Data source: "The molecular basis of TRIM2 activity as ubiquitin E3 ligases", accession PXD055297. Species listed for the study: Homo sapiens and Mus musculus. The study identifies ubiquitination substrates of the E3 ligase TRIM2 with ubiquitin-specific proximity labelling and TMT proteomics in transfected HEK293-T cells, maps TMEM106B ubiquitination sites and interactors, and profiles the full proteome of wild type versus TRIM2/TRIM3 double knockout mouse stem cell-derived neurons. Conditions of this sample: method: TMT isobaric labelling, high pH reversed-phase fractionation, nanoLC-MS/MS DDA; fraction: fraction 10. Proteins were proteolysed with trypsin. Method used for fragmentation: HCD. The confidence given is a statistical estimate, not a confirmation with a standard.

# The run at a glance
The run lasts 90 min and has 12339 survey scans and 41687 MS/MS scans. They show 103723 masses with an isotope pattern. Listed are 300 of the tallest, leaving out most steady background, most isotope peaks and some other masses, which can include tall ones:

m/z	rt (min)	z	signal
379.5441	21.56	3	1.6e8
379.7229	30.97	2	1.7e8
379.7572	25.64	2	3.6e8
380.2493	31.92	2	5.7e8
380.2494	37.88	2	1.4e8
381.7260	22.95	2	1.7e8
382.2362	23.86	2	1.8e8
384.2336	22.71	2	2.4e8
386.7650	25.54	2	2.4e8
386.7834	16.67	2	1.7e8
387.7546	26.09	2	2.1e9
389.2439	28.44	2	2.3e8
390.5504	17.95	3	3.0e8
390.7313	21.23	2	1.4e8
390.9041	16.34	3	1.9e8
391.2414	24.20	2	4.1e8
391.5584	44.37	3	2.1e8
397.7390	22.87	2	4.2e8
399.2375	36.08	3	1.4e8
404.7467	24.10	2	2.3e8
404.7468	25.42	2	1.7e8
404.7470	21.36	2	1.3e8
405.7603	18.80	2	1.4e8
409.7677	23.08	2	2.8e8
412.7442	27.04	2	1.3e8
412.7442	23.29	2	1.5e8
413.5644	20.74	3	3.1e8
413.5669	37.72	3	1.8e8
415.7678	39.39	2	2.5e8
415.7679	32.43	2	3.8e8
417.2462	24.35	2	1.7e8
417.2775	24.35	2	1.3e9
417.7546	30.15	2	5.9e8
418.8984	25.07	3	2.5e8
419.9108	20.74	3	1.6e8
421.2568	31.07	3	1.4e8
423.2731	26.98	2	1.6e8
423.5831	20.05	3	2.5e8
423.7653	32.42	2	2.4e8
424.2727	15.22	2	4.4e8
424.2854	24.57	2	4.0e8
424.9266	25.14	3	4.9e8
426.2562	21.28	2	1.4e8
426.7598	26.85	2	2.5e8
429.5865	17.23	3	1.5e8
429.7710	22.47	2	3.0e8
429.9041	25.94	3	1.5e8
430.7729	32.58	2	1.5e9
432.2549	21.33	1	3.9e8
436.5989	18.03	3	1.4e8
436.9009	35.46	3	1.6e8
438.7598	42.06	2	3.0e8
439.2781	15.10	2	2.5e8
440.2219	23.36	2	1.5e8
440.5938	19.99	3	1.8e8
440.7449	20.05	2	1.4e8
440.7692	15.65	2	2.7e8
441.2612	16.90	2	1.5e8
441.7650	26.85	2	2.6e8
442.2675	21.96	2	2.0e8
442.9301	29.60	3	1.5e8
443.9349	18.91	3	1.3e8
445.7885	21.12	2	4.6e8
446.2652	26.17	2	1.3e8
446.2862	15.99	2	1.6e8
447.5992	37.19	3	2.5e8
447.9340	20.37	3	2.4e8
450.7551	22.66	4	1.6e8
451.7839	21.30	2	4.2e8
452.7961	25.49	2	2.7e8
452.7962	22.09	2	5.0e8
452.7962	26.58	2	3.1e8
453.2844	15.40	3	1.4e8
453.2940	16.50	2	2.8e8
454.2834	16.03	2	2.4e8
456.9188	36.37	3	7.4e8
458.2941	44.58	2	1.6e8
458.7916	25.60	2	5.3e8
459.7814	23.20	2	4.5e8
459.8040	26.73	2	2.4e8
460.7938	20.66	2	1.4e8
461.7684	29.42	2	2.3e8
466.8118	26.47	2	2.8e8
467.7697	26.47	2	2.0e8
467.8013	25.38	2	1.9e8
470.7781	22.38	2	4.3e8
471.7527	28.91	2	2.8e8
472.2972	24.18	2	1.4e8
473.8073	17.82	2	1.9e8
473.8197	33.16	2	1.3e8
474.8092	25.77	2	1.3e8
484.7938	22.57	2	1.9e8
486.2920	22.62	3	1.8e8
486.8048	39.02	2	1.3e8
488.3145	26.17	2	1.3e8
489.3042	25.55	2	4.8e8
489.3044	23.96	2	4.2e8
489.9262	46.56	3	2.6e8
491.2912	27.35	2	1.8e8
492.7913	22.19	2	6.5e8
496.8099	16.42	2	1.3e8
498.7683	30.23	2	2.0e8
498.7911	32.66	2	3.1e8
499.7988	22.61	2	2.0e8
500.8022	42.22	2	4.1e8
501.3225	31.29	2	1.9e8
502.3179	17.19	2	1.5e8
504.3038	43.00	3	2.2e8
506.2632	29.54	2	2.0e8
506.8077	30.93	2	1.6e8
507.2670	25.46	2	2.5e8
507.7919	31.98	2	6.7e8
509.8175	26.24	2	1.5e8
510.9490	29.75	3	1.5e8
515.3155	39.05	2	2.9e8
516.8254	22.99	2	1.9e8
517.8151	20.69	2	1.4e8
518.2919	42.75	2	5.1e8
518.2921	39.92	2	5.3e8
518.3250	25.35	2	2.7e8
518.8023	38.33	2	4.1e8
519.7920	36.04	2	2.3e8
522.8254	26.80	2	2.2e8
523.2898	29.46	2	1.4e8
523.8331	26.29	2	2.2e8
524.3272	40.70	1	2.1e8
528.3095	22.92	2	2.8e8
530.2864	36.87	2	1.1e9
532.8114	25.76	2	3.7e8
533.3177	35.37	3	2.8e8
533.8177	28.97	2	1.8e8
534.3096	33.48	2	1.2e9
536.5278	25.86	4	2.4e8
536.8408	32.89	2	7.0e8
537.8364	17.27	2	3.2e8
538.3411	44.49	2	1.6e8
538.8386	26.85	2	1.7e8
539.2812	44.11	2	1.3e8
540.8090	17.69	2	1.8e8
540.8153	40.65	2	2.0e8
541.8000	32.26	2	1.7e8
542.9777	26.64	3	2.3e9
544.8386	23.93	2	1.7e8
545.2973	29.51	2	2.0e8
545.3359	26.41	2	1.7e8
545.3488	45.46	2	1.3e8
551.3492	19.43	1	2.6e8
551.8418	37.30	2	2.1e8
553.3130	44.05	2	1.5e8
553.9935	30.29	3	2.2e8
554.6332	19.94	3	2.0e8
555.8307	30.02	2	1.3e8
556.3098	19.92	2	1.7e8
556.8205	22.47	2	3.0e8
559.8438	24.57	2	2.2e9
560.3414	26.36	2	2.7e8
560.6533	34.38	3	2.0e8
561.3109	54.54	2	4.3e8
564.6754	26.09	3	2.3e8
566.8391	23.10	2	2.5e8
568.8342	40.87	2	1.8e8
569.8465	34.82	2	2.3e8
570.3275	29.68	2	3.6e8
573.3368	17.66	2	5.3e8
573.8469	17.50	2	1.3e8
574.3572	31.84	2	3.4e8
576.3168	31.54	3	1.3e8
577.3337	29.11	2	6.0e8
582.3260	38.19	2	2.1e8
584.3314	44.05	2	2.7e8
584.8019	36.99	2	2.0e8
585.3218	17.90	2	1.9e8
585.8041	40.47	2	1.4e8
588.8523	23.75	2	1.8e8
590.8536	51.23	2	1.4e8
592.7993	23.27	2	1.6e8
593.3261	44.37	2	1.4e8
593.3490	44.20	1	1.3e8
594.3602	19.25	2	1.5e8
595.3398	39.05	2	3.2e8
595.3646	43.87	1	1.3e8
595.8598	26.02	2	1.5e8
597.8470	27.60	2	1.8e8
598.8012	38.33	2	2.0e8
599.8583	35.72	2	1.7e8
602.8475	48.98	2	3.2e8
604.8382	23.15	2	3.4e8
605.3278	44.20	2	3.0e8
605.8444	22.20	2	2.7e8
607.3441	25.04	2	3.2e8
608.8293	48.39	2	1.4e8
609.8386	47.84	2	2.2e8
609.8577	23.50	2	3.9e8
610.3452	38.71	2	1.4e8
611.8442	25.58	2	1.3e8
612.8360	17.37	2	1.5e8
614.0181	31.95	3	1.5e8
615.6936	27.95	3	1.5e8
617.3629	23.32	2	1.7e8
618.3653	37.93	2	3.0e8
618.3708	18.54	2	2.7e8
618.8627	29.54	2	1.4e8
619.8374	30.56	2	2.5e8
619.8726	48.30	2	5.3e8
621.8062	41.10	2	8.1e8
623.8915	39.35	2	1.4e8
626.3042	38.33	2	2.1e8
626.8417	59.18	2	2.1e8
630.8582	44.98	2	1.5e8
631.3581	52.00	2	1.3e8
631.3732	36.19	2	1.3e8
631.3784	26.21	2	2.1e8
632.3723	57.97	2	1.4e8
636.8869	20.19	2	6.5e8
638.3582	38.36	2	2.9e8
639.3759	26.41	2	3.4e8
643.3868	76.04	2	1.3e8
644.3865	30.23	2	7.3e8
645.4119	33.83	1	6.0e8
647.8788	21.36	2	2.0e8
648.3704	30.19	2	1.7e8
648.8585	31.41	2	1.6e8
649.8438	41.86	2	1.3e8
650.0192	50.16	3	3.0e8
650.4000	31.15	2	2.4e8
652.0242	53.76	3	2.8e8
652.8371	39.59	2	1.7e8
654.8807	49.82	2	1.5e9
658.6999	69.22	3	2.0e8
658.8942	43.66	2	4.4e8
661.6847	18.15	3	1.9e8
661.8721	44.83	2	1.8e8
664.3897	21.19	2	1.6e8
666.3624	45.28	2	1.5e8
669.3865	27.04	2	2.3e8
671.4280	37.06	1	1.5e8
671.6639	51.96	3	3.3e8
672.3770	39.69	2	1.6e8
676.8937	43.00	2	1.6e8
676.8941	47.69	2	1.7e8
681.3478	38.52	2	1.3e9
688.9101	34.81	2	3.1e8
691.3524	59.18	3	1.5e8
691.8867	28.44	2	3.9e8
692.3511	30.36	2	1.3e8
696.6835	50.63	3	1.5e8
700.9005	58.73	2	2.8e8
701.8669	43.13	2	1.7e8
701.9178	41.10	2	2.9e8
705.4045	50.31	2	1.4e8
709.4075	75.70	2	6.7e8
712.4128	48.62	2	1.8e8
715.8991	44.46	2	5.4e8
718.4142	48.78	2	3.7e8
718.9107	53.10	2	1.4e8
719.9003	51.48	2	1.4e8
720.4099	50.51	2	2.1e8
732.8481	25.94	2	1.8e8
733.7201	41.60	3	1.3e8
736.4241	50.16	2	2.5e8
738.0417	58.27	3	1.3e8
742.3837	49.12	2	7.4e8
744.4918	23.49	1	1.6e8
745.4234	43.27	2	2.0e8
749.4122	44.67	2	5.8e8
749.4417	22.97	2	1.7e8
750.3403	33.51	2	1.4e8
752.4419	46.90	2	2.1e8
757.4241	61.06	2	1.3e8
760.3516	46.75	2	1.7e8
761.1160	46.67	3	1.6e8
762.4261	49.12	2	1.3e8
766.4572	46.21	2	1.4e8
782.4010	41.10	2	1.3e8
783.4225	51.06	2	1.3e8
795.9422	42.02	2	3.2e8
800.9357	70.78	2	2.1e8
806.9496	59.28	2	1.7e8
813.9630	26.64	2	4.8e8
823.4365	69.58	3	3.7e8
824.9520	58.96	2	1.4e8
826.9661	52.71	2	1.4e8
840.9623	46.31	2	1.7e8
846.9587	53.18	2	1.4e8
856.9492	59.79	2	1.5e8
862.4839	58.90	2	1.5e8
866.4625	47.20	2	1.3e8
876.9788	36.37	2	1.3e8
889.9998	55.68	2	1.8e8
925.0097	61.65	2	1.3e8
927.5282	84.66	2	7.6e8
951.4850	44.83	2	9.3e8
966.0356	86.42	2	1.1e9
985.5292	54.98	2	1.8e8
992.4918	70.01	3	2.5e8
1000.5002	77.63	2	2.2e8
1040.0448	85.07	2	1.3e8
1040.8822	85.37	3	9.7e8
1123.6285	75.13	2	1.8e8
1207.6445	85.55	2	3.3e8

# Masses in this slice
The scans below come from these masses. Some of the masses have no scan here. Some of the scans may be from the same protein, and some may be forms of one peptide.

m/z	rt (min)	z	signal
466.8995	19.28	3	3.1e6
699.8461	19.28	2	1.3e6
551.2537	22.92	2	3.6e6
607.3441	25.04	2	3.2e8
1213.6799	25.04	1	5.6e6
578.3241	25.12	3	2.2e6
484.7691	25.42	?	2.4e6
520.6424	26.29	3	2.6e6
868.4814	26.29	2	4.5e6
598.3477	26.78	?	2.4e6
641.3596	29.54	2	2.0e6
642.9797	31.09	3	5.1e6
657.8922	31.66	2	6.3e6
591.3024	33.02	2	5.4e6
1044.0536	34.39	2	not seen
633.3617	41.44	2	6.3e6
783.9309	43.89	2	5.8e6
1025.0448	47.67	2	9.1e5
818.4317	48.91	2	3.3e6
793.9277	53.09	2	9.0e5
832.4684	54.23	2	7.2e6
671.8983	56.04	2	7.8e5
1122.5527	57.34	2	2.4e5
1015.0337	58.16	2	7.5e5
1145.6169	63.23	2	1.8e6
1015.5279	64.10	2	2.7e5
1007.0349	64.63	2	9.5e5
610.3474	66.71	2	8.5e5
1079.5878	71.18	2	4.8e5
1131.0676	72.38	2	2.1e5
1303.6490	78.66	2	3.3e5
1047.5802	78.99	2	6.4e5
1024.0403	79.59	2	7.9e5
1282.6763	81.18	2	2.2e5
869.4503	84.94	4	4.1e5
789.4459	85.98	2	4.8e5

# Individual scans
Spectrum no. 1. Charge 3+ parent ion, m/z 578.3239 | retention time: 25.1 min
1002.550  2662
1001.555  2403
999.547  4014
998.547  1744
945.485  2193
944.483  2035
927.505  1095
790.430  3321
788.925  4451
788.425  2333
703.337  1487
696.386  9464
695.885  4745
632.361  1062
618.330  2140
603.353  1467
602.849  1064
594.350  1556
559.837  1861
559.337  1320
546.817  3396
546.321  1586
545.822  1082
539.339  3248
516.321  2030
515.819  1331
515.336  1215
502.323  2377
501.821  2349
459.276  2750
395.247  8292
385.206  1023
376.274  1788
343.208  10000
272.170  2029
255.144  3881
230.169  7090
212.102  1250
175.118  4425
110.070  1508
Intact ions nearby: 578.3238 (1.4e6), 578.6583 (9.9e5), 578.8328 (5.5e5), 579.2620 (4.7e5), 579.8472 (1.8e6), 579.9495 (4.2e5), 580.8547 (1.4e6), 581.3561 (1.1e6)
Plausible peptides:
- (tmt)-K(tmt)SDAGISSADAPR, probability 99%
Peak identities: y3 = 343.208, b3²⁺ = 395.247, whole tag = 230.169, b10²⁺ = 695.885, y1 = 175.118, y2-NH3 = 255.144, b5²⁺ = 459.276, y10 isotope = 945.485, y10 = 944.483, y2 = 272.170, y7 = 703.337, b8²⁺ isotope = 603.353, b6²⁺ = 515.819, b7²⁺ = 559.337, b8²⁺ = 602.849

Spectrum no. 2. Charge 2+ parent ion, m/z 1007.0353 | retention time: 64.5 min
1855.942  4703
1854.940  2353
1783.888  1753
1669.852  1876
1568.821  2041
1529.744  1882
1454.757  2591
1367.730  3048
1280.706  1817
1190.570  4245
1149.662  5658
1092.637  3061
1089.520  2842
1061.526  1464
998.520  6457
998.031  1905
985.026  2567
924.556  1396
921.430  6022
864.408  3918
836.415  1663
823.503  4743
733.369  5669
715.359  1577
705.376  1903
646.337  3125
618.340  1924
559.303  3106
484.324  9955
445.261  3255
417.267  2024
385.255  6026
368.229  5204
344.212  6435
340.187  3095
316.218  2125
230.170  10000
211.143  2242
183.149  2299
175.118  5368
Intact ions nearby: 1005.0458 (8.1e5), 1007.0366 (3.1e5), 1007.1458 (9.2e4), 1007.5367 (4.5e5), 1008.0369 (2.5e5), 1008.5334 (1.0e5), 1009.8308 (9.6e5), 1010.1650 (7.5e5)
Plausible peptides:
- (tmt)-NTNSSMGPATPLEVPLR, probability 99%
Peak identities: whole tag = 230.170, y4 = 484.324, prec-NH3²⁺ = 998.520, b1 = 344.212, y3 = 385.255, b7 = 921.430, b5 = 733.369, y11 = 1149.662, y1 = 175.118, y3-NH3 = 368.229, y7 = 823.503, b10 = 1190.570, b6 = 864.408, b2 = 445.261, b4 = 646.337, b3 = 559.303, int(PLE) = 340.187, y10 = 1092.637, y13 = 1367.730, b9 = 1089.520, y14 = 1454.757, int(PL-CO) = 183.149, int(PL) = 211.143, a1 = 316.218, y15 = 1568.821, a2 = 417.267, a4 = 618.340, prec-H2O²⁺ = 998.031, a5 = 705.376, b13 = 1529.744, y16 = 1669.852, y12 = 1280.706, a6 = 836.415, b5-H2O = 715.359, a9 = 1061.526, y8 = 924.556

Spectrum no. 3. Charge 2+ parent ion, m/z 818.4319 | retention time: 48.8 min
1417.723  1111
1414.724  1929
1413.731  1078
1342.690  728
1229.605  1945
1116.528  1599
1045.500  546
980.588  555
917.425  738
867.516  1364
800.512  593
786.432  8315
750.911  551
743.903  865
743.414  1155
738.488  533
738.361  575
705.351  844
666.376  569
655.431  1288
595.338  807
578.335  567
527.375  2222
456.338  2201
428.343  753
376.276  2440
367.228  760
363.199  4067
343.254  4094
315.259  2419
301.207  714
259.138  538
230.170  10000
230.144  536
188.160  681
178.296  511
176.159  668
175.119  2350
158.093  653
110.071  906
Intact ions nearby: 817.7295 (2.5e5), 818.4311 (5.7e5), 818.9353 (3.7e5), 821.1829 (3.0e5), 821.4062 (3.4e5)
Plausible peptides:
- (tmt)-LLAQM(ox)EINDSTR, probability 99%
Peak identities: whole tag = 230.170, prec-CH4SO²⁺ = 786.432, b1 = 343.254, y3 = 363.199, a1 = 315.259, y1 = 175.119, b3 = 527.375, b2 = 456.338, y11-CH4SO = 1229.605, y10-CH4SO = 1116.528, b6-CH4SO = 867.516, b4 = 655.431, y6 = 705.351, a2 = 428.343, b10-H2O = 1342.690, y1-NH3 = 158.093, y2-NH3 = 259.138
Probably co-isolated: (tmt)-HLDAC(cam)ETMGNATAIC(cam)SDK(tmt), 3+, precursor 818.06. Ions: y1 = 376.276, y3 = 578.335, b3 = 595.338, b4 = 666.376, y4 = 738.361

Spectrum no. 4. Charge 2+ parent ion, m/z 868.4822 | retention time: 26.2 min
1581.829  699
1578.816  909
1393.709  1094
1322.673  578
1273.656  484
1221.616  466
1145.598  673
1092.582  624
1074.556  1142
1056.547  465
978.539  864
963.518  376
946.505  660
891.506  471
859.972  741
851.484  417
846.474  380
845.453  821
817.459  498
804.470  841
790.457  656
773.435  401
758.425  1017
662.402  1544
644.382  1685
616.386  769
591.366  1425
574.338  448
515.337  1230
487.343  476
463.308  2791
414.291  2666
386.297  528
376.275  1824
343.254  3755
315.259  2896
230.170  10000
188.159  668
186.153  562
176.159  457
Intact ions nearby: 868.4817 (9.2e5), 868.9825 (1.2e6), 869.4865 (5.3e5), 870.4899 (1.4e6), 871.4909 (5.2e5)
Plausible peptides:
- (tmt)-IATENSTQAQSK(tmt), probability 99%
Peak identities: whole tag = 230.170, b1 = 343.254, a1 = 315.259, y2 = 463.308, b2 = 414.291, y1 = 376.275, b4 = 644.382, y4 = 662.402, y3 = 591.366, b3 = 515.337, b8 = 1074.556, y11 = 1393.709, b5 = 758.425, y7 = 978.539, b6 = 845.453, a4 = 616.386, prec-NH3²⁺ = 859.972, b9 = 1145.598, b7 = 946.505, y5 = 790.457, y8 = 1092.582, y10 = 1322.673, a2 = 386.297, a6 = 817.459, b10 = 1273.656, a3 = 487.343, y6 = 891.506, y9 = 1221.616, b8-H2O = 1056.547, y3-NH3 = 574.338, y5-NH3 = 773.435

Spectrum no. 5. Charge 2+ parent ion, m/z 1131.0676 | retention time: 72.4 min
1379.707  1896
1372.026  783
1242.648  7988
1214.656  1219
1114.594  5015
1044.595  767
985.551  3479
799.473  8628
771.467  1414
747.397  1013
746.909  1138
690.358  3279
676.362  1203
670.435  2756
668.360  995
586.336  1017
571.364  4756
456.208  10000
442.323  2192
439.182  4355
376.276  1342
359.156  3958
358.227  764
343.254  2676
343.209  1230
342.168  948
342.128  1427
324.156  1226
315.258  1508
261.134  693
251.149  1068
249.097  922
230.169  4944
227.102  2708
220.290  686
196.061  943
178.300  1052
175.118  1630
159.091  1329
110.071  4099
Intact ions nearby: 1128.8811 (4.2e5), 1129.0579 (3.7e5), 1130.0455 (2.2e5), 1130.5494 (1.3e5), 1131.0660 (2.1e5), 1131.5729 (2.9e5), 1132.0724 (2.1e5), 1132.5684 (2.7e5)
Plausible peptides:
- (tmt)-LVEVEWEQHLAQNPPEN, probability 99%
Peak identities: y4 = 456.208, b5 = 799.473, b8 = 1242.648, b7 = 1114.594, whole tag = 230.169, b3 = 571.364, y4-NH3 = 439.182, H immonium = 110.071, y3 = 359.156, b6 = 985.551, b9²⁺ = 690.358, b4 = 670.435, int(PE) = 227.102, b1 = 343.254, b2 = 442.323, b9 = 1379.707, a1 = 315.258, y3-NH3 = 342.128, W immonium = 159.091, int(PPE) = 324.156, a8 = 1214.656, b10²⁺ = 746.909, int(HL) = 251.149

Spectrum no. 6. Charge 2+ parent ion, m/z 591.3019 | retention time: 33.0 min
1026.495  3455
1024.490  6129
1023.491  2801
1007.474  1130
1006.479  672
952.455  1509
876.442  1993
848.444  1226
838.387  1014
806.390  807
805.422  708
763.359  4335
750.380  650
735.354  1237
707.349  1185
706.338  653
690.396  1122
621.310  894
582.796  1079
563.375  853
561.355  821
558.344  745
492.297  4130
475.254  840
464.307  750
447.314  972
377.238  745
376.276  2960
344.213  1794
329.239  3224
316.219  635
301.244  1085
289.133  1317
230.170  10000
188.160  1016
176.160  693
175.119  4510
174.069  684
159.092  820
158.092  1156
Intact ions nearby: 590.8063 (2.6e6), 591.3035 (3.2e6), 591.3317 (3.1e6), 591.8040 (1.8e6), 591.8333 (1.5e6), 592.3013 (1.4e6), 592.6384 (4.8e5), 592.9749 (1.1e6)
Plausible peptides:
- (tmt)-NMSSGGLMR, probability 99%
Peak identities: whole tag = 230.170, y1 = 175.119, b6 = 763.359, b7 = 876.442, b1 = 344.213, y2-NH3 = 289.133, a7 = 848.444, y7 = 707.349, y1-NH3 = 158.092, b8 = 1007.474, y8 = 838.387, b2 = 475.254, b5 = 706.338, a1 = 316.219

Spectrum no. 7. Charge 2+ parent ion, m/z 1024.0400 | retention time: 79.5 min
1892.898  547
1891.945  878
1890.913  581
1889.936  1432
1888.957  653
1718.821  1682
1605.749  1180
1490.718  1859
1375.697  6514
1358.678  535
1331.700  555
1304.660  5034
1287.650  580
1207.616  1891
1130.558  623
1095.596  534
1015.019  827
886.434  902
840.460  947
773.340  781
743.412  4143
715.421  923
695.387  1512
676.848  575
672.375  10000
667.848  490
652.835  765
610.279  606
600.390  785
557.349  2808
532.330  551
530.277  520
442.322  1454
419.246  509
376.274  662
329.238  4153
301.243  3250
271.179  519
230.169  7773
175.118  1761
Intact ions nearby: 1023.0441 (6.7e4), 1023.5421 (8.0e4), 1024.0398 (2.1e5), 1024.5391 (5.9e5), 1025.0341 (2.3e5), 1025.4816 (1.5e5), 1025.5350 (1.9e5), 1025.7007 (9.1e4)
Plausible peptides:
- (tmt)-VLDDAPPGTQEYIMLR, probability 99%
Peak identities: b4 = 672.375, whole tag = 230.169, y12 = 1375.697, y11 = 1304.660, b1 = 329.238, b5 = 743.412, a1 = 301.243, b3 = 557.349, y10 = 1207.616, y13 = 1490.718, y1 = 175.118, y15 = 1718.821, y5 = 695.387, b2 = 442.322, y14 = 1605.749, b6 = 840.460, a5 = 715.421, prec-H2O²⁺ = 1015.019, y11²⁺ = 652.835, int(PPGTQE) = 610.279, y11-NH3 = 1287.650, y4 = 532.330, y12-NH3 = 1358.678, b9 = 1095.596, y2-NH3 = 271.179, y3 = 419.246

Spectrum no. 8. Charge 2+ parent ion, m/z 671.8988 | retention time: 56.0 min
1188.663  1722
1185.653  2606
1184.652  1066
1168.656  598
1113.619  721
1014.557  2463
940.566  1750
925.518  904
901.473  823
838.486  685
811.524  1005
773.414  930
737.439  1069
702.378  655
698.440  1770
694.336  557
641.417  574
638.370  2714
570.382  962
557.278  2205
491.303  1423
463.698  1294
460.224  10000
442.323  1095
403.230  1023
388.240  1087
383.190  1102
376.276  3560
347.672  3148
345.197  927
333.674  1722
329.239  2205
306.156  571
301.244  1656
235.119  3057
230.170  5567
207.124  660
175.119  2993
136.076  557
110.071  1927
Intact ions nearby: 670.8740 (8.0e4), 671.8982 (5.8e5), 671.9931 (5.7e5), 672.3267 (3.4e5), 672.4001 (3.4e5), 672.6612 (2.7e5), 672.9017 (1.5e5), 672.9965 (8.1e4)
Plausible peptides:
- (tmt)-VLQAGLEVER, probability 99%
Peak identities: whole tag = 230.170, y1 = 175.119, y9 = 1014.557, b1 = 329.239, b5 = 698.440, b7 = 940.566, a1 = 301.244, b2 = 442.323, y3 = 403.230, b6 = 811.524, b3 = 570.382, y7 = 773.414, y8 = 901.473, y6 = 702.378, b4 = 641.417

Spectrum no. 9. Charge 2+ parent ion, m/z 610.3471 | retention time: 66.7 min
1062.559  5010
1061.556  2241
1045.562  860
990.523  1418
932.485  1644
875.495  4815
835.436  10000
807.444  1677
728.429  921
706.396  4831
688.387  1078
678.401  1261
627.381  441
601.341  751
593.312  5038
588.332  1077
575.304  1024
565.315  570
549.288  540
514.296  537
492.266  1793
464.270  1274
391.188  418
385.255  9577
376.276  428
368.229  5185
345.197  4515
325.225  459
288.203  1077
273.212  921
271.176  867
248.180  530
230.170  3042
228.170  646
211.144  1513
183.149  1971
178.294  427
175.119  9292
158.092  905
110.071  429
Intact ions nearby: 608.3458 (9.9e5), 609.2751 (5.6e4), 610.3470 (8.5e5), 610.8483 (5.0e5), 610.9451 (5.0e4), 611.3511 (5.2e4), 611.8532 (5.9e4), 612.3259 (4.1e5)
Plausible peptides:
- (tmt)-DFTLEPLR, probability 99%
Peak identities: b5 = 835.436, y3 = 385.255, y1 = 175.119, y3-NH3 = 368.229, b3 = 593.312, b4 = 706.396, y7 = 875.495, b1 = 345.197, whole tag = 230.170, int(PL-CO) = 183.149, b2 = 492.266, a5 = 807.444, b6 = 932.485, int(PL) = 211.144, a2 = 464.270, a4 = 678.401, b4-H2O = 688.387, y2 = 288.203, b3-H2O = 575.304, y6 = 728.429, y1-NH3 = 158.092, y2-NH3 = 271.176, prec-H2O²⁺ = 601.341, a3 = 565.315, y4 = 514.296, y5 = 627.381

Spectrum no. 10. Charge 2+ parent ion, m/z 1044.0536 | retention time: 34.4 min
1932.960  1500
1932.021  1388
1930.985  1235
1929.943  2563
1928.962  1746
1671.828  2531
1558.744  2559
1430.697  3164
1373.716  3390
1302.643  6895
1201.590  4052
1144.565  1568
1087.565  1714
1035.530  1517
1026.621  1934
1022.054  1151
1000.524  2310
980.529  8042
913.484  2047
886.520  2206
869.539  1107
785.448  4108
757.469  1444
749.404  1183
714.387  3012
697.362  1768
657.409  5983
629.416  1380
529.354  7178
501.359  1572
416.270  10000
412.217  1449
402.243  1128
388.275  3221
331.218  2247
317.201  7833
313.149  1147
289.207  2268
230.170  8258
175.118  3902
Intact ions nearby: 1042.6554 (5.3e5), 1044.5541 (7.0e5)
Plausible peptides:
- (tmt)-SVLQQTGGSSGAAPTNVQR, probability 99%
Peak identities: b2 = 416.270, whole tag = 230.170, b1 = 317.201, b3 = 529.354, y14 = 1302.643, b4 = 657.409, y13 = 1201.590, y1 = 175.118, b13 = 1373.716, a2 = 388.275, y15 = 1430.697, y6 = 714.387, y16 = 1558.744, y17 = 1671.828, y10 = 1000.524, a1 = 289.207, b6 = 886.520, y9 = 913.484, y6-NH3 = 697.362, a3 = 501.359, y12 = 1144.565, prec-NH3²⁺ = 1035.530, int(PTNV) = 412.217, a4 = 629.416, int(PTN) = 313.149, y3 = 402.243

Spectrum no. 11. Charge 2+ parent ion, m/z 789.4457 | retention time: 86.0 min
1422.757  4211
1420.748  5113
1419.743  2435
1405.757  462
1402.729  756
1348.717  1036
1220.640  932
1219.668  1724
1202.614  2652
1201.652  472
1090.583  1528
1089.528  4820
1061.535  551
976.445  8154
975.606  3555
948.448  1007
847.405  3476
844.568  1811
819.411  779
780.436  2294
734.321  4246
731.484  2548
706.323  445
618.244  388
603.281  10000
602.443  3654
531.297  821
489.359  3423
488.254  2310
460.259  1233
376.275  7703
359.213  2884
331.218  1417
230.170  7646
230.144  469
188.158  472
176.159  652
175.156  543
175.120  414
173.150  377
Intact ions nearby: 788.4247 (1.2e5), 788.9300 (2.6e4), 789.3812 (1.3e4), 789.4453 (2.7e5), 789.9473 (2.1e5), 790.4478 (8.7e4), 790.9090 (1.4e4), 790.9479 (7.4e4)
Plausible peptides:
- (tmt)-EEDMLELLK(tmt), probability 99%
Peak identities: b3 = 603.281, b6 = 976.445, y1 = 376.275, whole tag = 230.170, b7 = 1089.528, b4 = 734.321, y3 = 602.443, y6 = 975.606, b5 = 847.405, y2 = 489.359, b1 = 359.213, b8 = 1202.614, y4 = 731.484, b2 = 488.254, prec-H2O²⁺ = 780.436, y5 = 844.568, y8 = 1219.668, a1 = 331.218, a2 = 460.259, a6 = 948.448, a5 = 819.411, a7 = 1061.535, a4 = 706.323

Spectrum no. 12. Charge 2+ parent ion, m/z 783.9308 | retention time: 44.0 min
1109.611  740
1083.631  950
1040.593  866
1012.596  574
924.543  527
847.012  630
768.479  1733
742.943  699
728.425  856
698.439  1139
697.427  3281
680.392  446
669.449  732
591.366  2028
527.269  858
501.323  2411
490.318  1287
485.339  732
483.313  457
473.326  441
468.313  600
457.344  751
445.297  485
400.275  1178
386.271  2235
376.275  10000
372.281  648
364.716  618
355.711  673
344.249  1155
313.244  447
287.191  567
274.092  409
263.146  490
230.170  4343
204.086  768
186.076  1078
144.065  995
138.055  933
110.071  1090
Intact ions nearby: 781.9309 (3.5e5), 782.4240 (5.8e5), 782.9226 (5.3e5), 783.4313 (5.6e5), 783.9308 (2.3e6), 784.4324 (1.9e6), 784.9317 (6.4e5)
Plausible peptides:
- (tmt)-RVPDITEC(triox)K(tmt), probability 90%
Peak identities: y1 = 376.275, whole tag = 230.170, b1 = 386.271, b7 = 1040.593, y2 = 527.269, a2 = 457.344, b2 = 485.339, b2-NH3 = 468.313, a7 = 1012.596, b4-NH3 = 680.392

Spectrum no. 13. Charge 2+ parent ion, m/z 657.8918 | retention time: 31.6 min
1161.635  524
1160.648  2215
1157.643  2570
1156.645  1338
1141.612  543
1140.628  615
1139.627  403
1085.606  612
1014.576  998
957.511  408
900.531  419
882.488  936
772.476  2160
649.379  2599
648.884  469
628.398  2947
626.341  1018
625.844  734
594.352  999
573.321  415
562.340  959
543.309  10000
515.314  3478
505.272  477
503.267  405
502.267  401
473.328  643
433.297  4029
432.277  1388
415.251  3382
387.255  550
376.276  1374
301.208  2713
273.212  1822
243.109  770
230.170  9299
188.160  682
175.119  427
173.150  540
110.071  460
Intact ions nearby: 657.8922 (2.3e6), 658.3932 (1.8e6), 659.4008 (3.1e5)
Plausible peptides:
- (tmt)-ANQLPEGK(tmt), probability 98%
Peak identities: b3 = 543.309, whole tag = 230.170, y2 = 433.297, a3 = 515.314, b2 = 415.251, b1 = 301.208, prec-NH3²⁺ = 649.379, y5 = 772.476, a1 = 273.212, y1 = 376.276, y7 = 1014.576, y3 = 562.340, b6 = 882.488, int(NQ) = 243.109, a2 = 387.255, prec-H2O²⁺ = 648.884, y6 = 900.531

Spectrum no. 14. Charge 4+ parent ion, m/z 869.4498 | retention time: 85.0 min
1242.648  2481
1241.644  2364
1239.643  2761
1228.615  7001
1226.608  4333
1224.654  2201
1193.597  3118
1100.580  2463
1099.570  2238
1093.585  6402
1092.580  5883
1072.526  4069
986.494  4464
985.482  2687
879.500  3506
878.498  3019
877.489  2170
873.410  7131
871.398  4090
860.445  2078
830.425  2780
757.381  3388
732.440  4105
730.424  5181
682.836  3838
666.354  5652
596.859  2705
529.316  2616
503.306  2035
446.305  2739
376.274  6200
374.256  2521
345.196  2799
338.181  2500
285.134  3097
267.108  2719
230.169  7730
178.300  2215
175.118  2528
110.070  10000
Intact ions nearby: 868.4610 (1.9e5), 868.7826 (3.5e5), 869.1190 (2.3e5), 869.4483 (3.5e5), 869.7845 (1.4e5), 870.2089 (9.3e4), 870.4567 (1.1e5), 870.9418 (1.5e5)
Plausible peptides: no peptide assigned

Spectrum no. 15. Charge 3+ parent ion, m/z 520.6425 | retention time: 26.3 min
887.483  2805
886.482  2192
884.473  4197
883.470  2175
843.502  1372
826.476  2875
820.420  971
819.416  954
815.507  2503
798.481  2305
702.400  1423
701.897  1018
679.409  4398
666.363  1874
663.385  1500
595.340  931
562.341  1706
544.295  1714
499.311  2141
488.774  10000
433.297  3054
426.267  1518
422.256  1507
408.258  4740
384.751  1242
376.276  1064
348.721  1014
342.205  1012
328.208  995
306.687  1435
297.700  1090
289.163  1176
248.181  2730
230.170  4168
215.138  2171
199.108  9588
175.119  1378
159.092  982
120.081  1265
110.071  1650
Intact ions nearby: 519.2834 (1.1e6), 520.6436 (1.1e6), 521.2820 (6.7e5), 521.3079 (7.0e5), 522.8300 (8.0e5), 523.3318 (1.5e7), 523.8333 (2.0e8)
Plausible peptides:
- (tmt)-RPEAITTEGK(tmt), probability 90%
Peak identities: whole tag = 230.170, y2 = 433.297, y3 = 562.341, y4 = 663.385, b3²⁺ = 306.687, y1 = 376.276, b4²⁺ = 342.205, b3-NH3 = 595.340

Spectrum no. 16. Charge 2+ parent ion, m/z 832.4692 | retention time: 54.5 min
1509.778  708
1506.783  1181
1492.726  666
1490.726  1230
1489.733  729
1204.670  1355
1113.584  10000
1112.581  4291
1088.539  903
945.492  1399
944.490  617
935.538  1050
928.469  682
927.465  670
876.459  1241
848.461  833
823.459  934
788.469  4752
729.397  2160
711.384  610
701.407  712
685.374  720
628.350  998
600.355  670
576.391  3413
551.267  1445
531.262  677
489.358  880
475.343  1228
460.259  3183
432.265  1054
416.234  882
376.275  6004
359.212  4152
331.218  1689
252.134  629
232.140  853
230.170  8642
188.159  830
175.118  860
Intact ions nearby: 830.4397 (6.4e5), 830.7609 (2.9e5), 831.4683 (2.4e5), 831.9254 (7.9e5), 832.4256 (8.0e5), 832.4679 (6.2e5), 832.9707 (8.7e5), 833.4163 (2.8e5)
Plausible peptides:
- (tmt)-ETPATFPDTVK(tmt), probability 99%
Peak identities: whole tag = 230.170, y1 = 376.275, y5 = 788.469, b1 = 359.212, y3 = 576.391, b2 = 460.259, b5 = 729.397, a1 = 331.218, y9 = 1204.670, b6 = 876.459, y2 = 475.343, a2 = 432.265, y6 = 935.538, b4 = 628.350, prec-H2O²⁺ = 823.459, b8 = 1088.539, a4 = 600.355, b5-H2O = 711.384

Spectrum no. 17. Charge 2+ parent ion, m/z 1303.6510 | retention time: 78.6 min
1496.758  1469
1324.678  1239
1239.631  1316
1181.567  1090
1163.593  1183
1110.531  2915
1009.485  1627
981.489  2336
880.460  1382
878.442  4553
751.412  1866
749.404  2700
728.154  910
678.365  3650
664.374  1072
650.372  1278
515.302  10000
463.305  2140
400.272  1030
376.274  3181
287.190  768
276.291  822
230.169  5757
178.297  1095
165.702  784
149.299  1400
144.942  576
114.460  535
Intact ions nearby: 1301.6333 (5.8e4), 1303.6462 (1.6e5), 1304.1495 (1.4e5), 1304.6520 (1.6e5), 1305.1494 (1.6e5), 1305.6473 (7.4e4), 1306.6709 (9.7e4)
Plausible peptides:
- (tmt)-GLDYAEMTATTLETESSNSK(tmt), probability 99%
Peak identities: b3 = 515.302, whole tag = 230.169, b6 = 878.442, b4 = 678.365, y1 = 376.274, b8 = 1110.531, b5 = 749.404, y7 = 981.489, y2 = 463.305, y5 = 751.412, b7 = 1009.485, b12 = 1496.758, y6 = 880.460, a4 = 650.372, y10 = 1324.678, b9 = 1181.567, y4 = 664.374, b2 = 400.272, b1 = 287.190

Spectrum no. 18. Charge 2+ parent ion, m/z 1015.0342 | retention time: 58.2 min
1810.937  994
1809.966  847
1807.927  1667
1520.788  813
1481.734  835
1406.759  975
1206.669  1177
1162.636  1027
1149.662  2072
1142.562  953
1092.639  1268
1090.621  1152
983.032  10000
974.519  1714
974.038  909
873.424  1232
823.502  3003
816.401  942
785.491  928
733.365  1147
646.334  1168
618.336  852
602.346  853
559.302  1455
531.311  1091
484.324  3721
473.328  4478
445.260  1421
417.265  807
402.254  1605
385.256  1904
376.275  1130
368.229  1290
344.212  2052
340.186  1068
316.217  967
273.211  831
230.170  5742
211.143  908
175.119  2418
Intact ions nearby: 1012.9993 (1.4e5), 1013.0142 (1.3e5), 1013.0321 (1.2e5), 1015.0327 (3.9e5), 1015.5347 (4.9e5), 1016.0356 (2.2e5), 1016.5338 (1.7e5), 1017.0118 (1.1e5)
Relative to scan 2, the neutral mass is about 16.00 Da heavier. Recurring here: scan 2's b4, b5, y1, y3, y4, y7, y10 and y11.
Plausible peptides:
- (tmt)-NTNSSM(ox)GPATPLEVPLR, probability 99%
Peak identities: prec-CH4SO²⁺ = 983.032, whole tag = 230.170, y4 = 484.324, y7 = 823.502, y1 = 175.119, y11 = 1149.662, b1 = 344.212, y3 = 385.256, b3 = 559.302, b2 = 445.260, y3-NH3 = 368.229, y10 = 1092.639, b7-CH4SO = 873.424, b4 = 646.334, b5 = 733.365, a3 = 531.311, int(PLE) = 340.186, y14-CH4SO = 1406.759, a1 = 316.217, b10-CH4SO = 1142.562, b6-CH4SO = 816.401, a4 = 618.336, b13-CH4SO = 1481.734, a2 = 417.265

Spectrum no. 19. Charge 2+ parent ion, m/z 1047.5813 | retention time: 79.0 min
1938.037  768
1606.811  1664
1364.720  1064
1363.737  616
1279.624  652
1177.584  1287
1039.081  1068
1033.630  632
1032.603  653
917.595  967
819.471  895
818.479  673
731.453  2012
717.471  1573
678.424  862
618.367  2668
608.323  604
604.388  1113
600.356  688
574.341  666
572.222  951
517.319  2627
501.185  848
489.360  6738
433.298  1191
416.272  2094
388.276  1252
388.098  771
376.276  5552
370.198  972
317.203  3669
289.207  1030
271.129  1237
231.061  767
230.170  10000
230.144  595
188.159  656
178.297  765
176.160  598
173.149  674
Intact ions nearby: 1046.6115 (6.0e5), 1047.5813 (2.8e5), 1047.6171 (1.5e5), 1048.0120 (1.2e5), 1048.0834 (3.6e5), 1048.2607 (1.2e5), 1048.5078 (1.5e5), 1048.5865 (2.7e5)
Plausible peptides:
- (tmt)-SVTTLSEDDTVLDLK(tmt), probability 99%
Peak identities: whole tag = 230.170, y2 = 489.360, y1 = 376.276, b1 = 317.203, b4 = 618.367, b3 = 517.319, b2 = 416.272, b5 = 731.453, y4 = 717.471, b9 = 1177.584, a2 = 388.276, y3 = 604.388, prec-NH3²⁺ = 1039.081, a1 = 289.207, y6 = 917.595, int(DD) = 231.061, b4-H2O = 600.356, b6 = 818.479

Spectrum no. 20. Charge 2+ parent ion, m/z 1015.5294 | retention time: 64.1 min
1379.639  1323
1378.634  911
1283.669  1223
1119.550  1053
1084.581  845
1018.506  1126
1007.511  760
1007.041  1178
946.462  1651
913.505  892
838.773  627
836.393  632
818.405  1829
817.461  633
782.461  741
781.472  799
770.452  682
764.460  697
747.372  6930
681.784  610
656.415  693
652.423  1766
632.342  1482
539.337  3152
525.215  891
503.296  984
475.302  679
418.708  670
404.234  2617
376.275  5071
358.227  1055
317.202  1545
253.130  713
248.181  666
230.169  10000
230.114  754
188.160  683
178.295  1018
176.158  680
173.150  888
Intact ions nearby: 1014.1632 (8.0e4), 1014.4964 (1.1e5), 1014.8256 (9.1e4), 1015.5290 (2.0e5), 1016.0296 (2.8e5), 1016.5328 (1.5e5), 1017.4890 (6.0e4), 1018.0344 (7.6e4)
Plausible peptides:
- (tmt)-SSVEDAQATMELYK(tmt), probability 99%
Peak identities: whole tag = 230.169, b5 = 747.372, y1 = 376.275, y2 = 539.337, b2 = 404.234, b6 = 818.405, y3 = 652.423, b7 = 946.462, b1 = 317.202, b4 = 632.342, b11 isotope = 1379.639, y9 = 1283.669, b3 = 503.296, b11 = 1378.634, y7 = 1084.581, y4 = 781.472, a3 = 475.302

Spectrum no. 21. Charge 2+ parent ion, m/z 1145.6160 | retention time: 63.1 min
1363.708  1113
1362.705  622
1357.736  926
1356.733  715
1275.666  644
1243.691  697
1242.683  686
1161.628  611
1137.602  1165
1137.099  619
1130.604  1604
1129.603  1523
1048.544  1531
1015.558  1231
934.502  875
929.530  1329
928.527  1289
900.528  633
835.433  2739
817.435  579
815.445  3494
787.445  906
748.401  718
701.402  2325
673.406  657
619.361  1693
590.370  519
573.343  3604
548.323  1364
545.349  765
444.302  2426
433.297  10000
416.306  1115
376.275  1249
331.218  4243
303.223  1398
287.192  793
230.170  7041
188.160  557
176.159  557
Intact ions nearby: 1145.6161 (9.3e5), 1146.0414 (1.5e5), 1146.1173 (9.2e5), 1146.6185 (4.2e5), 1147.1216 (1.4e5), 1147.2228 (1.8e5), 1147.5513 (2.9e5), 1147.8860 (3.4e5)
Plausible peptides:
- (tmt)-TIEQNLSNINVSEADGK(tmt), probability 99%
Peak identities: y2 = 433.297, whole tag = 230.170, b1 = 331.218, b3 = 573.343, b5 = 815.445, y6 = 835.433, b2 = 444.302, b4 = 701.402, y4 = 619.361, b8 isotope = 1130.604, y8 = 1048.544, b8 = 1129.603, a1 = 303.223, y3 = 548.323, b6 isotope = 929.530, b6 = 928.527, y1 = 376.275, b7 = 1015.558, prec-NH3²⁺ isotope = 1137.602, a2 = 416.306, b10 isotope = 1357.736, a5 = 787.445, y7 = 934.502, a3 = 545.349, y5 = 748.401, b10 = 1356.733, b9 isotope = 1243.691, b9 = 1242.683, a4 = 673.406, y10 = 1275.666, a6 = 900.528, y11 = 1362.705, prec-NH3²⁺ = 1137.099, y9 = 1161.628

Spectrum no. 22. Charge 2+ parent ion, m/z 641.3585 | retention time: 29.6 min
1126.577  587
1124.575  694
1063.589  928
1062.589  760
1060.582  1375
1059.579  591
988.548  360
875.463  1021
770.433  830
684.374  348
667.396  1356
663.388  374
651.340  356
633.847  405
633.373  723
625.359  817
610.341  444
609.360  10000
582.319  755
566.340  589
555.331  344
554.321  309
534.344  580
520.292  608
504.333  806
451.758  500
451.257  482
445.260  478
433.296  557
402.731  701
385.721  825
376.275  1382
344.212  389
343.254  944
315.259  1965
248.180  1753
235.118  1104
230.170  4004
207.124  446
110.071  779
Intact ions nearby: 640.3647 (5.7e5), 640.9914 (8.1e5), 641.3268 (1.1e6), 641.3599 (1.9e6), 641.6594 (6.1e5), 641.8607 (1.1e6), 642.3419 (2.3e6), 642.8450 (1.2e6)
Plausible peptides:
- (tmt)-IM(ox)EETGK(tmt), probability 90%
Peak identities: prec-CH4SO²⁺ = 609.360, whole tag = 230.170, a1 = 315.259, y1 = 376.275, y6-CH4SO = 875.463, b1 = 343.254, y3 = 534.344, y2 = 433.296, y4 = 663.388, b4-CH4SO = 684.374, b3-CH4SO = 555.331

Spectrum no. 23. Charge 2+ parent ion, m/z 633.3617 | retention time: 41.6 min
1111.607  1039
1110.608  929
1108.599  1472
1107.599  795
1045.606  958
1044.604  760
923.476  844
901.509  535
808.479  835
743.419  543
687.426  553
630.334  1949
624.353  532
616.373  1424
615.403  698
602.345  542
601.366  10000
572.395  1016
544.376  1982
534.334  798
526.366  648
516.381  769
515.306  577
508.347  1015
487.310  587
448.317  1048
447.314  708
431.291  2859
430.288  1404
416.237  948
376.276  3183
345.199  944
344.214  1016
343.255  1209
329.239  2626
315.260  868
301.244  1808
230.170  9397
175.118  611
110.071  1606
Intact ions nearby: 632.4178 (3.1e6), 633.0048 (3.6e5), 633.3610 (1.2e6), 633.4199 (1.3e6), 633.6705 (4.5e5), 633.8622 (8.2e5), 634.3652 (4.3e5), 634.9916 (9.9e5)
Plausible peptides:
- (tmt)-DAVDLM(ox)K(tmt), probability 80%
Peak identities: prec-CH4SO²⁺ = 601.366, whole tag = 230.170, y1 = 376.276, b4 = 630.334, b2 = 416.237, b1 = 345.199, a3 = 487.310, b3 = 515.306, y4-CH4SO = 687.426, b5 = 743.419

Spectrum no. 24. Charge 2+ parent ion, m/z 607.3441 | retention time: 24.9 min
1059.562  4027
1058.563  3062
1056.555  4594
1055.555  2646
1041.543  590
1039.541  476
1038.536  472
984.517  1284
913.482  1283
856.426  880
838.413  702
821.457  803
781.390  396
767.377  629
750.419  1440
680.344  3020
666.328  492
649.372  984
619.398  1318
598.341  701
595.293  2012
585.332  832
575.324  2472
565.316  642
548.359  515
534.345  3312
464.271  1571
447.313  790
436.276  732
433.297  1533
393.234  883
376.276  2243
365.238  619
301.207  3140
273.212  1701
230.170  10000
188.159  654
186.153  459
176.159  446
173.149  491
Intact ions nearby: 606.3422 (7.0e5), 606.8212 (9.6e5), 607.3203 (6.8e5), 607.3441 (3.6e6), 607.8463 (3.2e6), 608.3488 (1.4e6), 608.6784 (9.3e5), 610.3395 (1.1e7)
Plausible peptides:
- (tmt)-YSDATAK(tmt), probability 99%
Peak identities: whole tag = 230.170, y1 = 376.276, b3 = 595.293, y4 = 619.398, b1 = 393.234, y6 = 821.457, y2 = 447.313, b6 = 838.413, prec-H2O²⁺ = 598.341, b5 = 767.377, a1 = 365.238, y3 = 548.359, b4 = 666.328

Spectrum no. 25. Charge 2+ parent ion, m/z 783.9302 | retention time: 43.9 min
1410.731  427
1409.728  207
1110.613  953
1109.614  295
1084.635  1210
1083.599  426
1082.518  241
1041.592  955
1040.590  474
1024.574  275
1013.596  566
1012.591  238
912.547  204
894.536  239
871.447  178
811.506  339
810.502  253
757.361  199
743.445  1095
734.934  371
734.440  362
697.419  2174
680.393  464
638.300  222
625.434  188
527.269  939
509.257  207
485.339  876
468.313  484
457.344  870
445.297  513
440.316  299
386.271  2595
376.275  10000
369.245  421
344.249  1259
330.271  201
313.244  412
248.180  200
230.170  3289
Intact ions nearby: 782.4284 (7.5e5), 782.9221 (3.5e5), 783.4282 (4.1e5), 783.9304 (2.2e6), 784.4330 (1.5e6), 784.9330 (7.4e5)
The same precursor as scan 12 and at about the same time. Shared peaks include that scan's b1, b2, b7, y1 and y2.
Plausible peptides:
- (tmt)-RVPDITEC(triox)K(tmt), probability 90%
Peak identities: y1 = 376.275, whole tag = 230.170, b1 = 386.271, b4 = 697.419, y2 = 527.269, b2 = 485.339, a2 = 457.344, b2-NH3 = 468.313, b7 = 1040.590, b4-NH3 = 680.393, b5 = 810.502, y7 = 1082.518, a7 = 1012.591, y3-H2O = 638.300, y2-H2O = 509.257, y4 = 757.361

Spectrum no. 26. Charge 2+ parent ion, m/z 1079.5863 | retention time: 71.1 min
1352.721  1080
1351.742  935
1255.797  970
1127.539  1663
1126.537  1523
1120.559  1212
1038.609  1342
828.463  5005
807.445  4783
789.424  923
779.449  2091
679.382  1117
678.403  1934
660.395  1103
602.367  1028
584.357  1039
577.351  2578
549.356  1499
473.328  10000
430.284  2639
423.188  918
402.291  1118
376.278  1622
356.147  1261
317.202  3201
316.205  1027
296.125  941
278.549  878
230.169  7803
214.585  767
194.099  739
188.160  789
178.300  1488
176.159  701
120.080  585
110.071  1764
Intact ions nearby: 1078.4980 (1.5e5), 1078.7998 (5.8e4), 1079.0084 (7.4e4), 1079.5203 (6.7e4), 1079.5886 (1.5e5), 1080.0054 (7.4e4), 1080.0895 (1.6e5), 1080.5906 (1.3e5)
Plausible peptides:
- (tmt)-SLFTEPSEPLPEEPK(tmt), probability 99%
Peak identities: y2 = 473.328, whole tag = 230.169, y5 = 828.463, b5 = 807.445, b1 = 317.202, b2 = 430.284, b3 = 577.351, a5 = 779.449, b4 = 678.403, y1 = 376.278, a3 = 549.356, y7 = 1038.609, int(PEE) = 356.147, b8 = 1120.559, a2 = 402.291, b4-H2O = 660.395, y3-H2O = 584.357, y3 = 602.367, y10 = 1351.742, b5-H2O = 789.424, F immonium = 120.080

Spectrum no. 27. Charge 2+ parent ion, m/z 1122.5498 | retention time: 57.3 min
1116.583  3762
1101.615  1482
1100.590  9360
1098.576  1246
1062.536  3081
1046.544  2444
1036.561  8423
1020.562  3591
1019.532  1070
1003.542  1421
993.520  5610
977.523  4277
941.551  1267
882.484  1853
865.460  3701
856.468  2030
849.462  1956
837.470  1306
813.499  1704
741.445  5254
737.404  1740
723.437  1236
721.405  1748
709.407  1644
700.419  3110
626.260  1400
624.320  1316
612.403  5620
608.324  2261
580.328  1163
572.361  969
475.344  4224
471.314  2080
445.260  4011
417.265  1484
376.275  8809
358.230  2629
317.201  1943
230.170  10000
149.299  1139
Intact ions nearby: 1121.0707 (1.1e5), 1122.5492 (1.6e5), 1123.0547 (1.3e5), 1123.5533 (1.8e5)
Plausible peptides: unassigned

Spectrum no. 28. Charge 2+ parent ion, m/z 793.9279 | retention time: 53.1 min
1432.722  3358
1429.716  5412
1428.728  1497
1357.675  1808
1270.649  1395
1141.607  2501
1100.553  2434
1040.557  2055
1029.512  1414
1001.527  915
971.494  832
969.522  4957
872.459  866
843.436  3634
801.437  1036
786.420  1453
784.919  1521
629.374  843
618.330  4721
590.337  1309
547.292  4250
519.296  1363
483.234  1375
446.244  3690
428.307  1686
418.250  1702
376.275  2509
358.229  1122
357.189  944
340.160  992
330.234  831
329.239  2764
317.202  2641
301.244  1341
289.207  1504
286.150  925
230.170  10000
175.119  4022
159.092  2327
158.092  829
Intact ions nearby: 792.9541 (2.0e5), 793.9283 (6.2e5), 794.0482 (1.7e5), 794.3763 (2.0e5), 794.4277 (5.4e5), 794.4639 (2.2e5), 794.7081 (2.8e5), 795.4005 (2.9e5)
Plausible peptides:
- (tmt)-SETAPAGWALAQR, probability 99%
Peak identities: whole tag = 230.170, y9 = 969.522, b4 = 618.330, b3 = 547.292, y1 = 175.119, b2 = 446.244, b7 = 843.436, b1 = 317.202, y11 = 1141.607, b9 = 1100.553, W immonium = 159.092, y10 = 1040.557, a2 = 418.250, prec-H2O²⁺ = 784.919, a1 = 289.207, b6 = 786.420, b8 = 1029.512, y12 = 1270.649, int(PAGWA) = 483.234, a3 = 519.296, y7 = 801.437, y3-NH3 = 357.189, y2-NH3 = 286.150, a8 = 1001.527, y8 = 872.459, y1-NH3 = 158.092

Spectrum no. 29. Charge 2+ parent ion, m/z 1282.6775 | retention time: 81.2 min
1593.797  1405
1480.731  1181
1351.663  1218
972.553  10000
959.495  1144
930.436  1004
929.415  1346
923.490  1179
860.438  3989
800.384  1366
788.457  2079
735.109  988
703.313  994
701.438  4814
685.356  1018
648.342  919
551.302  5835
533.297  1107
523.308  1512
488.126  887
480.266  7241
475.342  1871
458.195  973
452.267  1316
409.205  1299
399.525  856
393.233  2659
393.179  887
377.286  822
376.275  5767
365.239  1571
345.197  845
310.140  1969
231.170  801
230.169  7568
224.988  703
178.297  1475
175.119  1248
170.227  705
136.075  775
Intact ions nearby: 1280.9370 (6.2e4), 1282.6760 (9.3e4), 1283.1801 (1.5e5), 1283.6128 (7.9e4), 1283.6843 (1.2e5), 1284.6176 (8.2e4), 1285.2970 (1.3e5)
Plausible peptides:
- (tmt)-YSAPPDVYLDEIPSSPEVK(tmt), probability 99%
Peak identities: y7 = 972.553, whole tag = 230.169, b2 = 480.266, b3 = 551.302, y1 = 376.275, y4 = 701.438, b6 = 860.438, b1 = 393.233, int(PPD) = 310.140, y2 = 475.342, a1 = 365.239, a3 = 523.308, a2 = 452.267, int(PPDV) = 409.205, b7 = 959.495, b3-H2O = 533.297, int(PPDVYL) = 685.356, Y immonium = 136.075

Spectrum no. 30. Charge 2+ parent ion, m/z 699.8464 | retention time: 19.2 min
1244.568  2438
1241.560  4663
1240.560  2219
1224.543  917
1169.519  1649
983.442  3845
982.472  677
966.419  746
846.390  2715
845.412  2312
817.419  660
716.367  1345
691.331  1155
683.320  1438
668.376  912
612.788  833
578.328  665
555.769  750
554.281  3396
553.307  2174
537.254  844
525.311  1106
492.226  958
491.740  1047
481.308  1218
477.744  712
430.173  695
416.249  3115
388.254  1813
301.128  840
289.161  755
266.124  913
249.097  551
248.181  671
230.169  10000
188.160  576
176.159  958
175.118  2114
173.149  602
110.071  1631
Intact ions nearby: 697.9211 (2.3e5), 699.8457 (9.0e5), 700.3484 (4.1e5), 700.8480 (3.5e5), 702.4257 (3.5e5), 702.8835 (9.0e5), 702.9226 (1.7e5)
Plausible peptides:
- (tmt)-WHYEHQNR, probability 99%
Peak identities: whole tag = 230.169, y7 = 983.442, y4 = 554.281, b1 = 416.249, y6 = 846.390, b4 = 845.412, b2 = 553.307, y1 = 175.118, a1 = 388.254, H immonium = 110.071, y5 = 683.320, b3 = 716.367, prec-NH3²⁺ = 691.331, a2 = 525.311, b5²⁺ = 491.740, y7²⁺ = 492.226, int(HQ) = 266.124, y4-NH3 = 537.254, int(HY) = 301.128, b7²⁺ = 612.788, y2 = 289.161, b6²⁺ = 555.769, y7-NH3 = 966.419, int(HYE) = 430.173, b5 = 982.472, a4 = 817.419

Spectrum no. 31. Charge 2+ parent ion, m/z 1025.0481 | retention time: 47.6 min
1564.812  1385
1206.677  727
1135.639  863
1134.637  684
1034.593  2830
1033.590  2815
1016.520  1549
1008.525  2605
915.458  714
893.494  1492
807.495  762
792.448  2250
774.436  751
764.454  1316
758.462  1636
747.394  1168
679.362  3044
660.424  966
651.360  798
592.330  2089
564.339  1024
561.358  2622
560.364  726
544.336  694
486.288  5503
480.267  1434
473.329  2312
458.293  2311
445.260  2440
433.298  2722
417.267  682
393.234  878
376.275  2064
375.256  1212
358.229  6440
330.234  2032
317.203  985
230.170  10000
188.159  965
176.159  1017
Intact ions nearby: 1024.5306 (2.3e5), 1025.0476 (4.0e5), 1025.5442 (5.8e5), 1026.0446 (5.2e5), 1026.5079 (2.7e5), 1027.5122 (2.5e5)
Plausible peptides:
- (tmt)-QQPTC(cam)ATPEFVQGK(tmt), probability 99%
Peak identities: whole tag = 230.170, b1 = 358.229, b2 = 486.288, y7 isotope = 1034.593, y7 = 1033.590, y2 = 433.298, y3 = 561.358, a2 = 458.293, y1 = 376.275, a1 = 330.234, y4 = 660.424, y8 isotope = 1135.639, y5 = 807.495, b6 = 915.458, y3-NH3 = 544.336, y8 = 1134.637

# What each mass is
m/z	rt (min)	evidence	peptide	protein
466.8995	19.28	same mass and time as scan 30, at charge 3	(tmt)-WHYEHQNR	Nbea
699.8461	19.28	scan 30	(tmt)-WHYEHQNR	Nbea
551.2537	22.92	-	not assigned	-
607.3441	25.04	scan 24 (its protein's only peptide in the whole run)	(tmt)-YSDATAK(tmt)	Tax1bp1 (rests on one peptide)
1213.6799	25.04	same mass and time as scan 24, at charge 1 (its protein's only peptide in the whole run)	(tmt)-YSDATAK(tmt)	Tax1bp1 (rests on one peptide)
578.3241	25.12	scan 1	(tmt)-K(tmt)SDAGISSADAPR	Lingo1
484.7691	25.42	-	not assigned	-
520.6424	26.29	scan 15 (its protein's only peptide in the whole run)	(tmt)-RPEAITTEGK(tmt)	Mlxip (rests on one peptide)
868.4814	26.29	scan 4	(tmt)-IATENSTQAQSK(tmt)	Isg20l2
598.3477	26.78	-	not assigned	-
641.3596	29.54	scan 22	(tmt)-IM(ox)EETGK(tmt)	Pa2g4
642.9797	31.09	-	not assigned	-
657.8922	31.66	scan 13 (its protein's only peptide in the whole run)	(tmt)-ANQLPEGK(tmt)	Prom1 (rests on one peptide)
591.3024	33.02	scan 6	(tmt)-NMSSGGLMR	Nbea
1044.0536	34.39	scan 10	(tmt)-SVLQQTGGSSGAAPTNVQR	Aimp2
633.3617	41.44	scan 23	(tmt)-DAVDLM(ox)K(tmt) (uncertain)	-
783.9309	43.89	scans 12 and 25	(tmt)-RVPDITEC(triox)K(tmt)	Ndufb10
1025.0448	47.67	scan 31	(tmt)-QQPTC(cam)ATPEFVQGK(tmt)	Lingo1
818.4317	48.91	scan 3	(tmt)-LLAQM(ox)EINDSTR	Nbea
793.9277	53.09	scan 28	(tmt)-SETAPAGWALAQR	Wnk2
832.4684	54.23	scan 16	(tmt)-ETPATFPDTVK(tmt)	Nbea
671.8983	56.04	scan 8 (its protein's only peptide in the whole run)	(tmt)-VLQAGLEVER	B4galnt4 (rests on one peptide)
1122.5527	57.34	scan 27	not assigned	-
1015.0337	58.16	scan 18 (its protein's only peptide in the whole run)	(tmt)-NTNSSM(ox)GPATPLEVPLR	Tdrkh (rests on one peptide)
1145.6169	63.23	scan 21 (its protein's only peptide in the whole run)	(tmt)-TIEQNLSNINVSEADGK(tmt)	Ncaph (rests on one peptide)
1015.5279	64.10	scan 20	(tmt)-SSVEDAQATMELYK(tmt)	Isg20l2
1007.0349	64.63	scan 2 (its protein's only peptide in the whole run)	(tmt)-NTNSSMGPATPLEVPLR	Tdrkh (rests on one peptide)
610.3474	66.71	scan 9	(tmt)-DFTLEPLR	Wnk2
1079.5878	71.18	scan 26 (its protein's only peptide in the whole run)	(tmt)-SLFTEPSEPLPEEPK(tmt)	Slc30a3 (rests on one peptide)
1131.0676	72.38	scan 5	(tmt)-LVEVEWEQHLAQNPPEN	Isg20l2
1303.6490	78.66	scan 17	(tmt)-GLDYAEMTATTLETESSNSK(tmt)	Nbea
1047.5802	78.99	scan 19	(tmt)-SVTTLSEDDTVLDLK(tmt)	Ublcp1
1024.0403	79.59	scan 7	(tmt)-VLDDAPPGTQEYIMLR	Fgf13 (or a close relative)
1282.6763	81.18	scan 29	(tmt)-YSAPPDVYLDEIPSSPEVK(tmt)	Wnk2
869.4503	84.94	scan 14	not assigned	-
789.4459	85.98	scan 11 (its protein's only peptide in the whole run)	(tmt)-EEDMLELLK(tmt)	Gtf2e1 (rests on one peptide)

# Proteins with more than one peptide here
- Scans 1 and 31: 2 peptides of Leucine-rich repeat and immunoglobulin-like domain-containing nogo receptor-interacting protein 1 (Lingo1, Q9D1T0). These scans cover residues 386-399 and 595-607 of its 614 residues.
- Scans 3, 6, 16, 17 and 30: 5 peptides of Neurobeachin (Nbea, Q9EPN1). These scans cover residues 1221-1240, 1451-1459, 1633-1643, 2845-2856 and 2928-2935 of its 2936 residues.
- Scans 4, 5 and 20: 3 peptides of Interferon-stimulated 20 kDa exonuclease-like 2 (Isg20l2, Q3U1G5). These scans cover residues 146-157 and 338-368 of its 368 residues.
- Scans 9, 28 and 29: 3 peptides of Serine/threonine-protein kinase WNK2 (Wnk2, Q3UH66). These scans cover residues 1538-1545, 1570-1582 and 1712-1730 of its 2149 residues.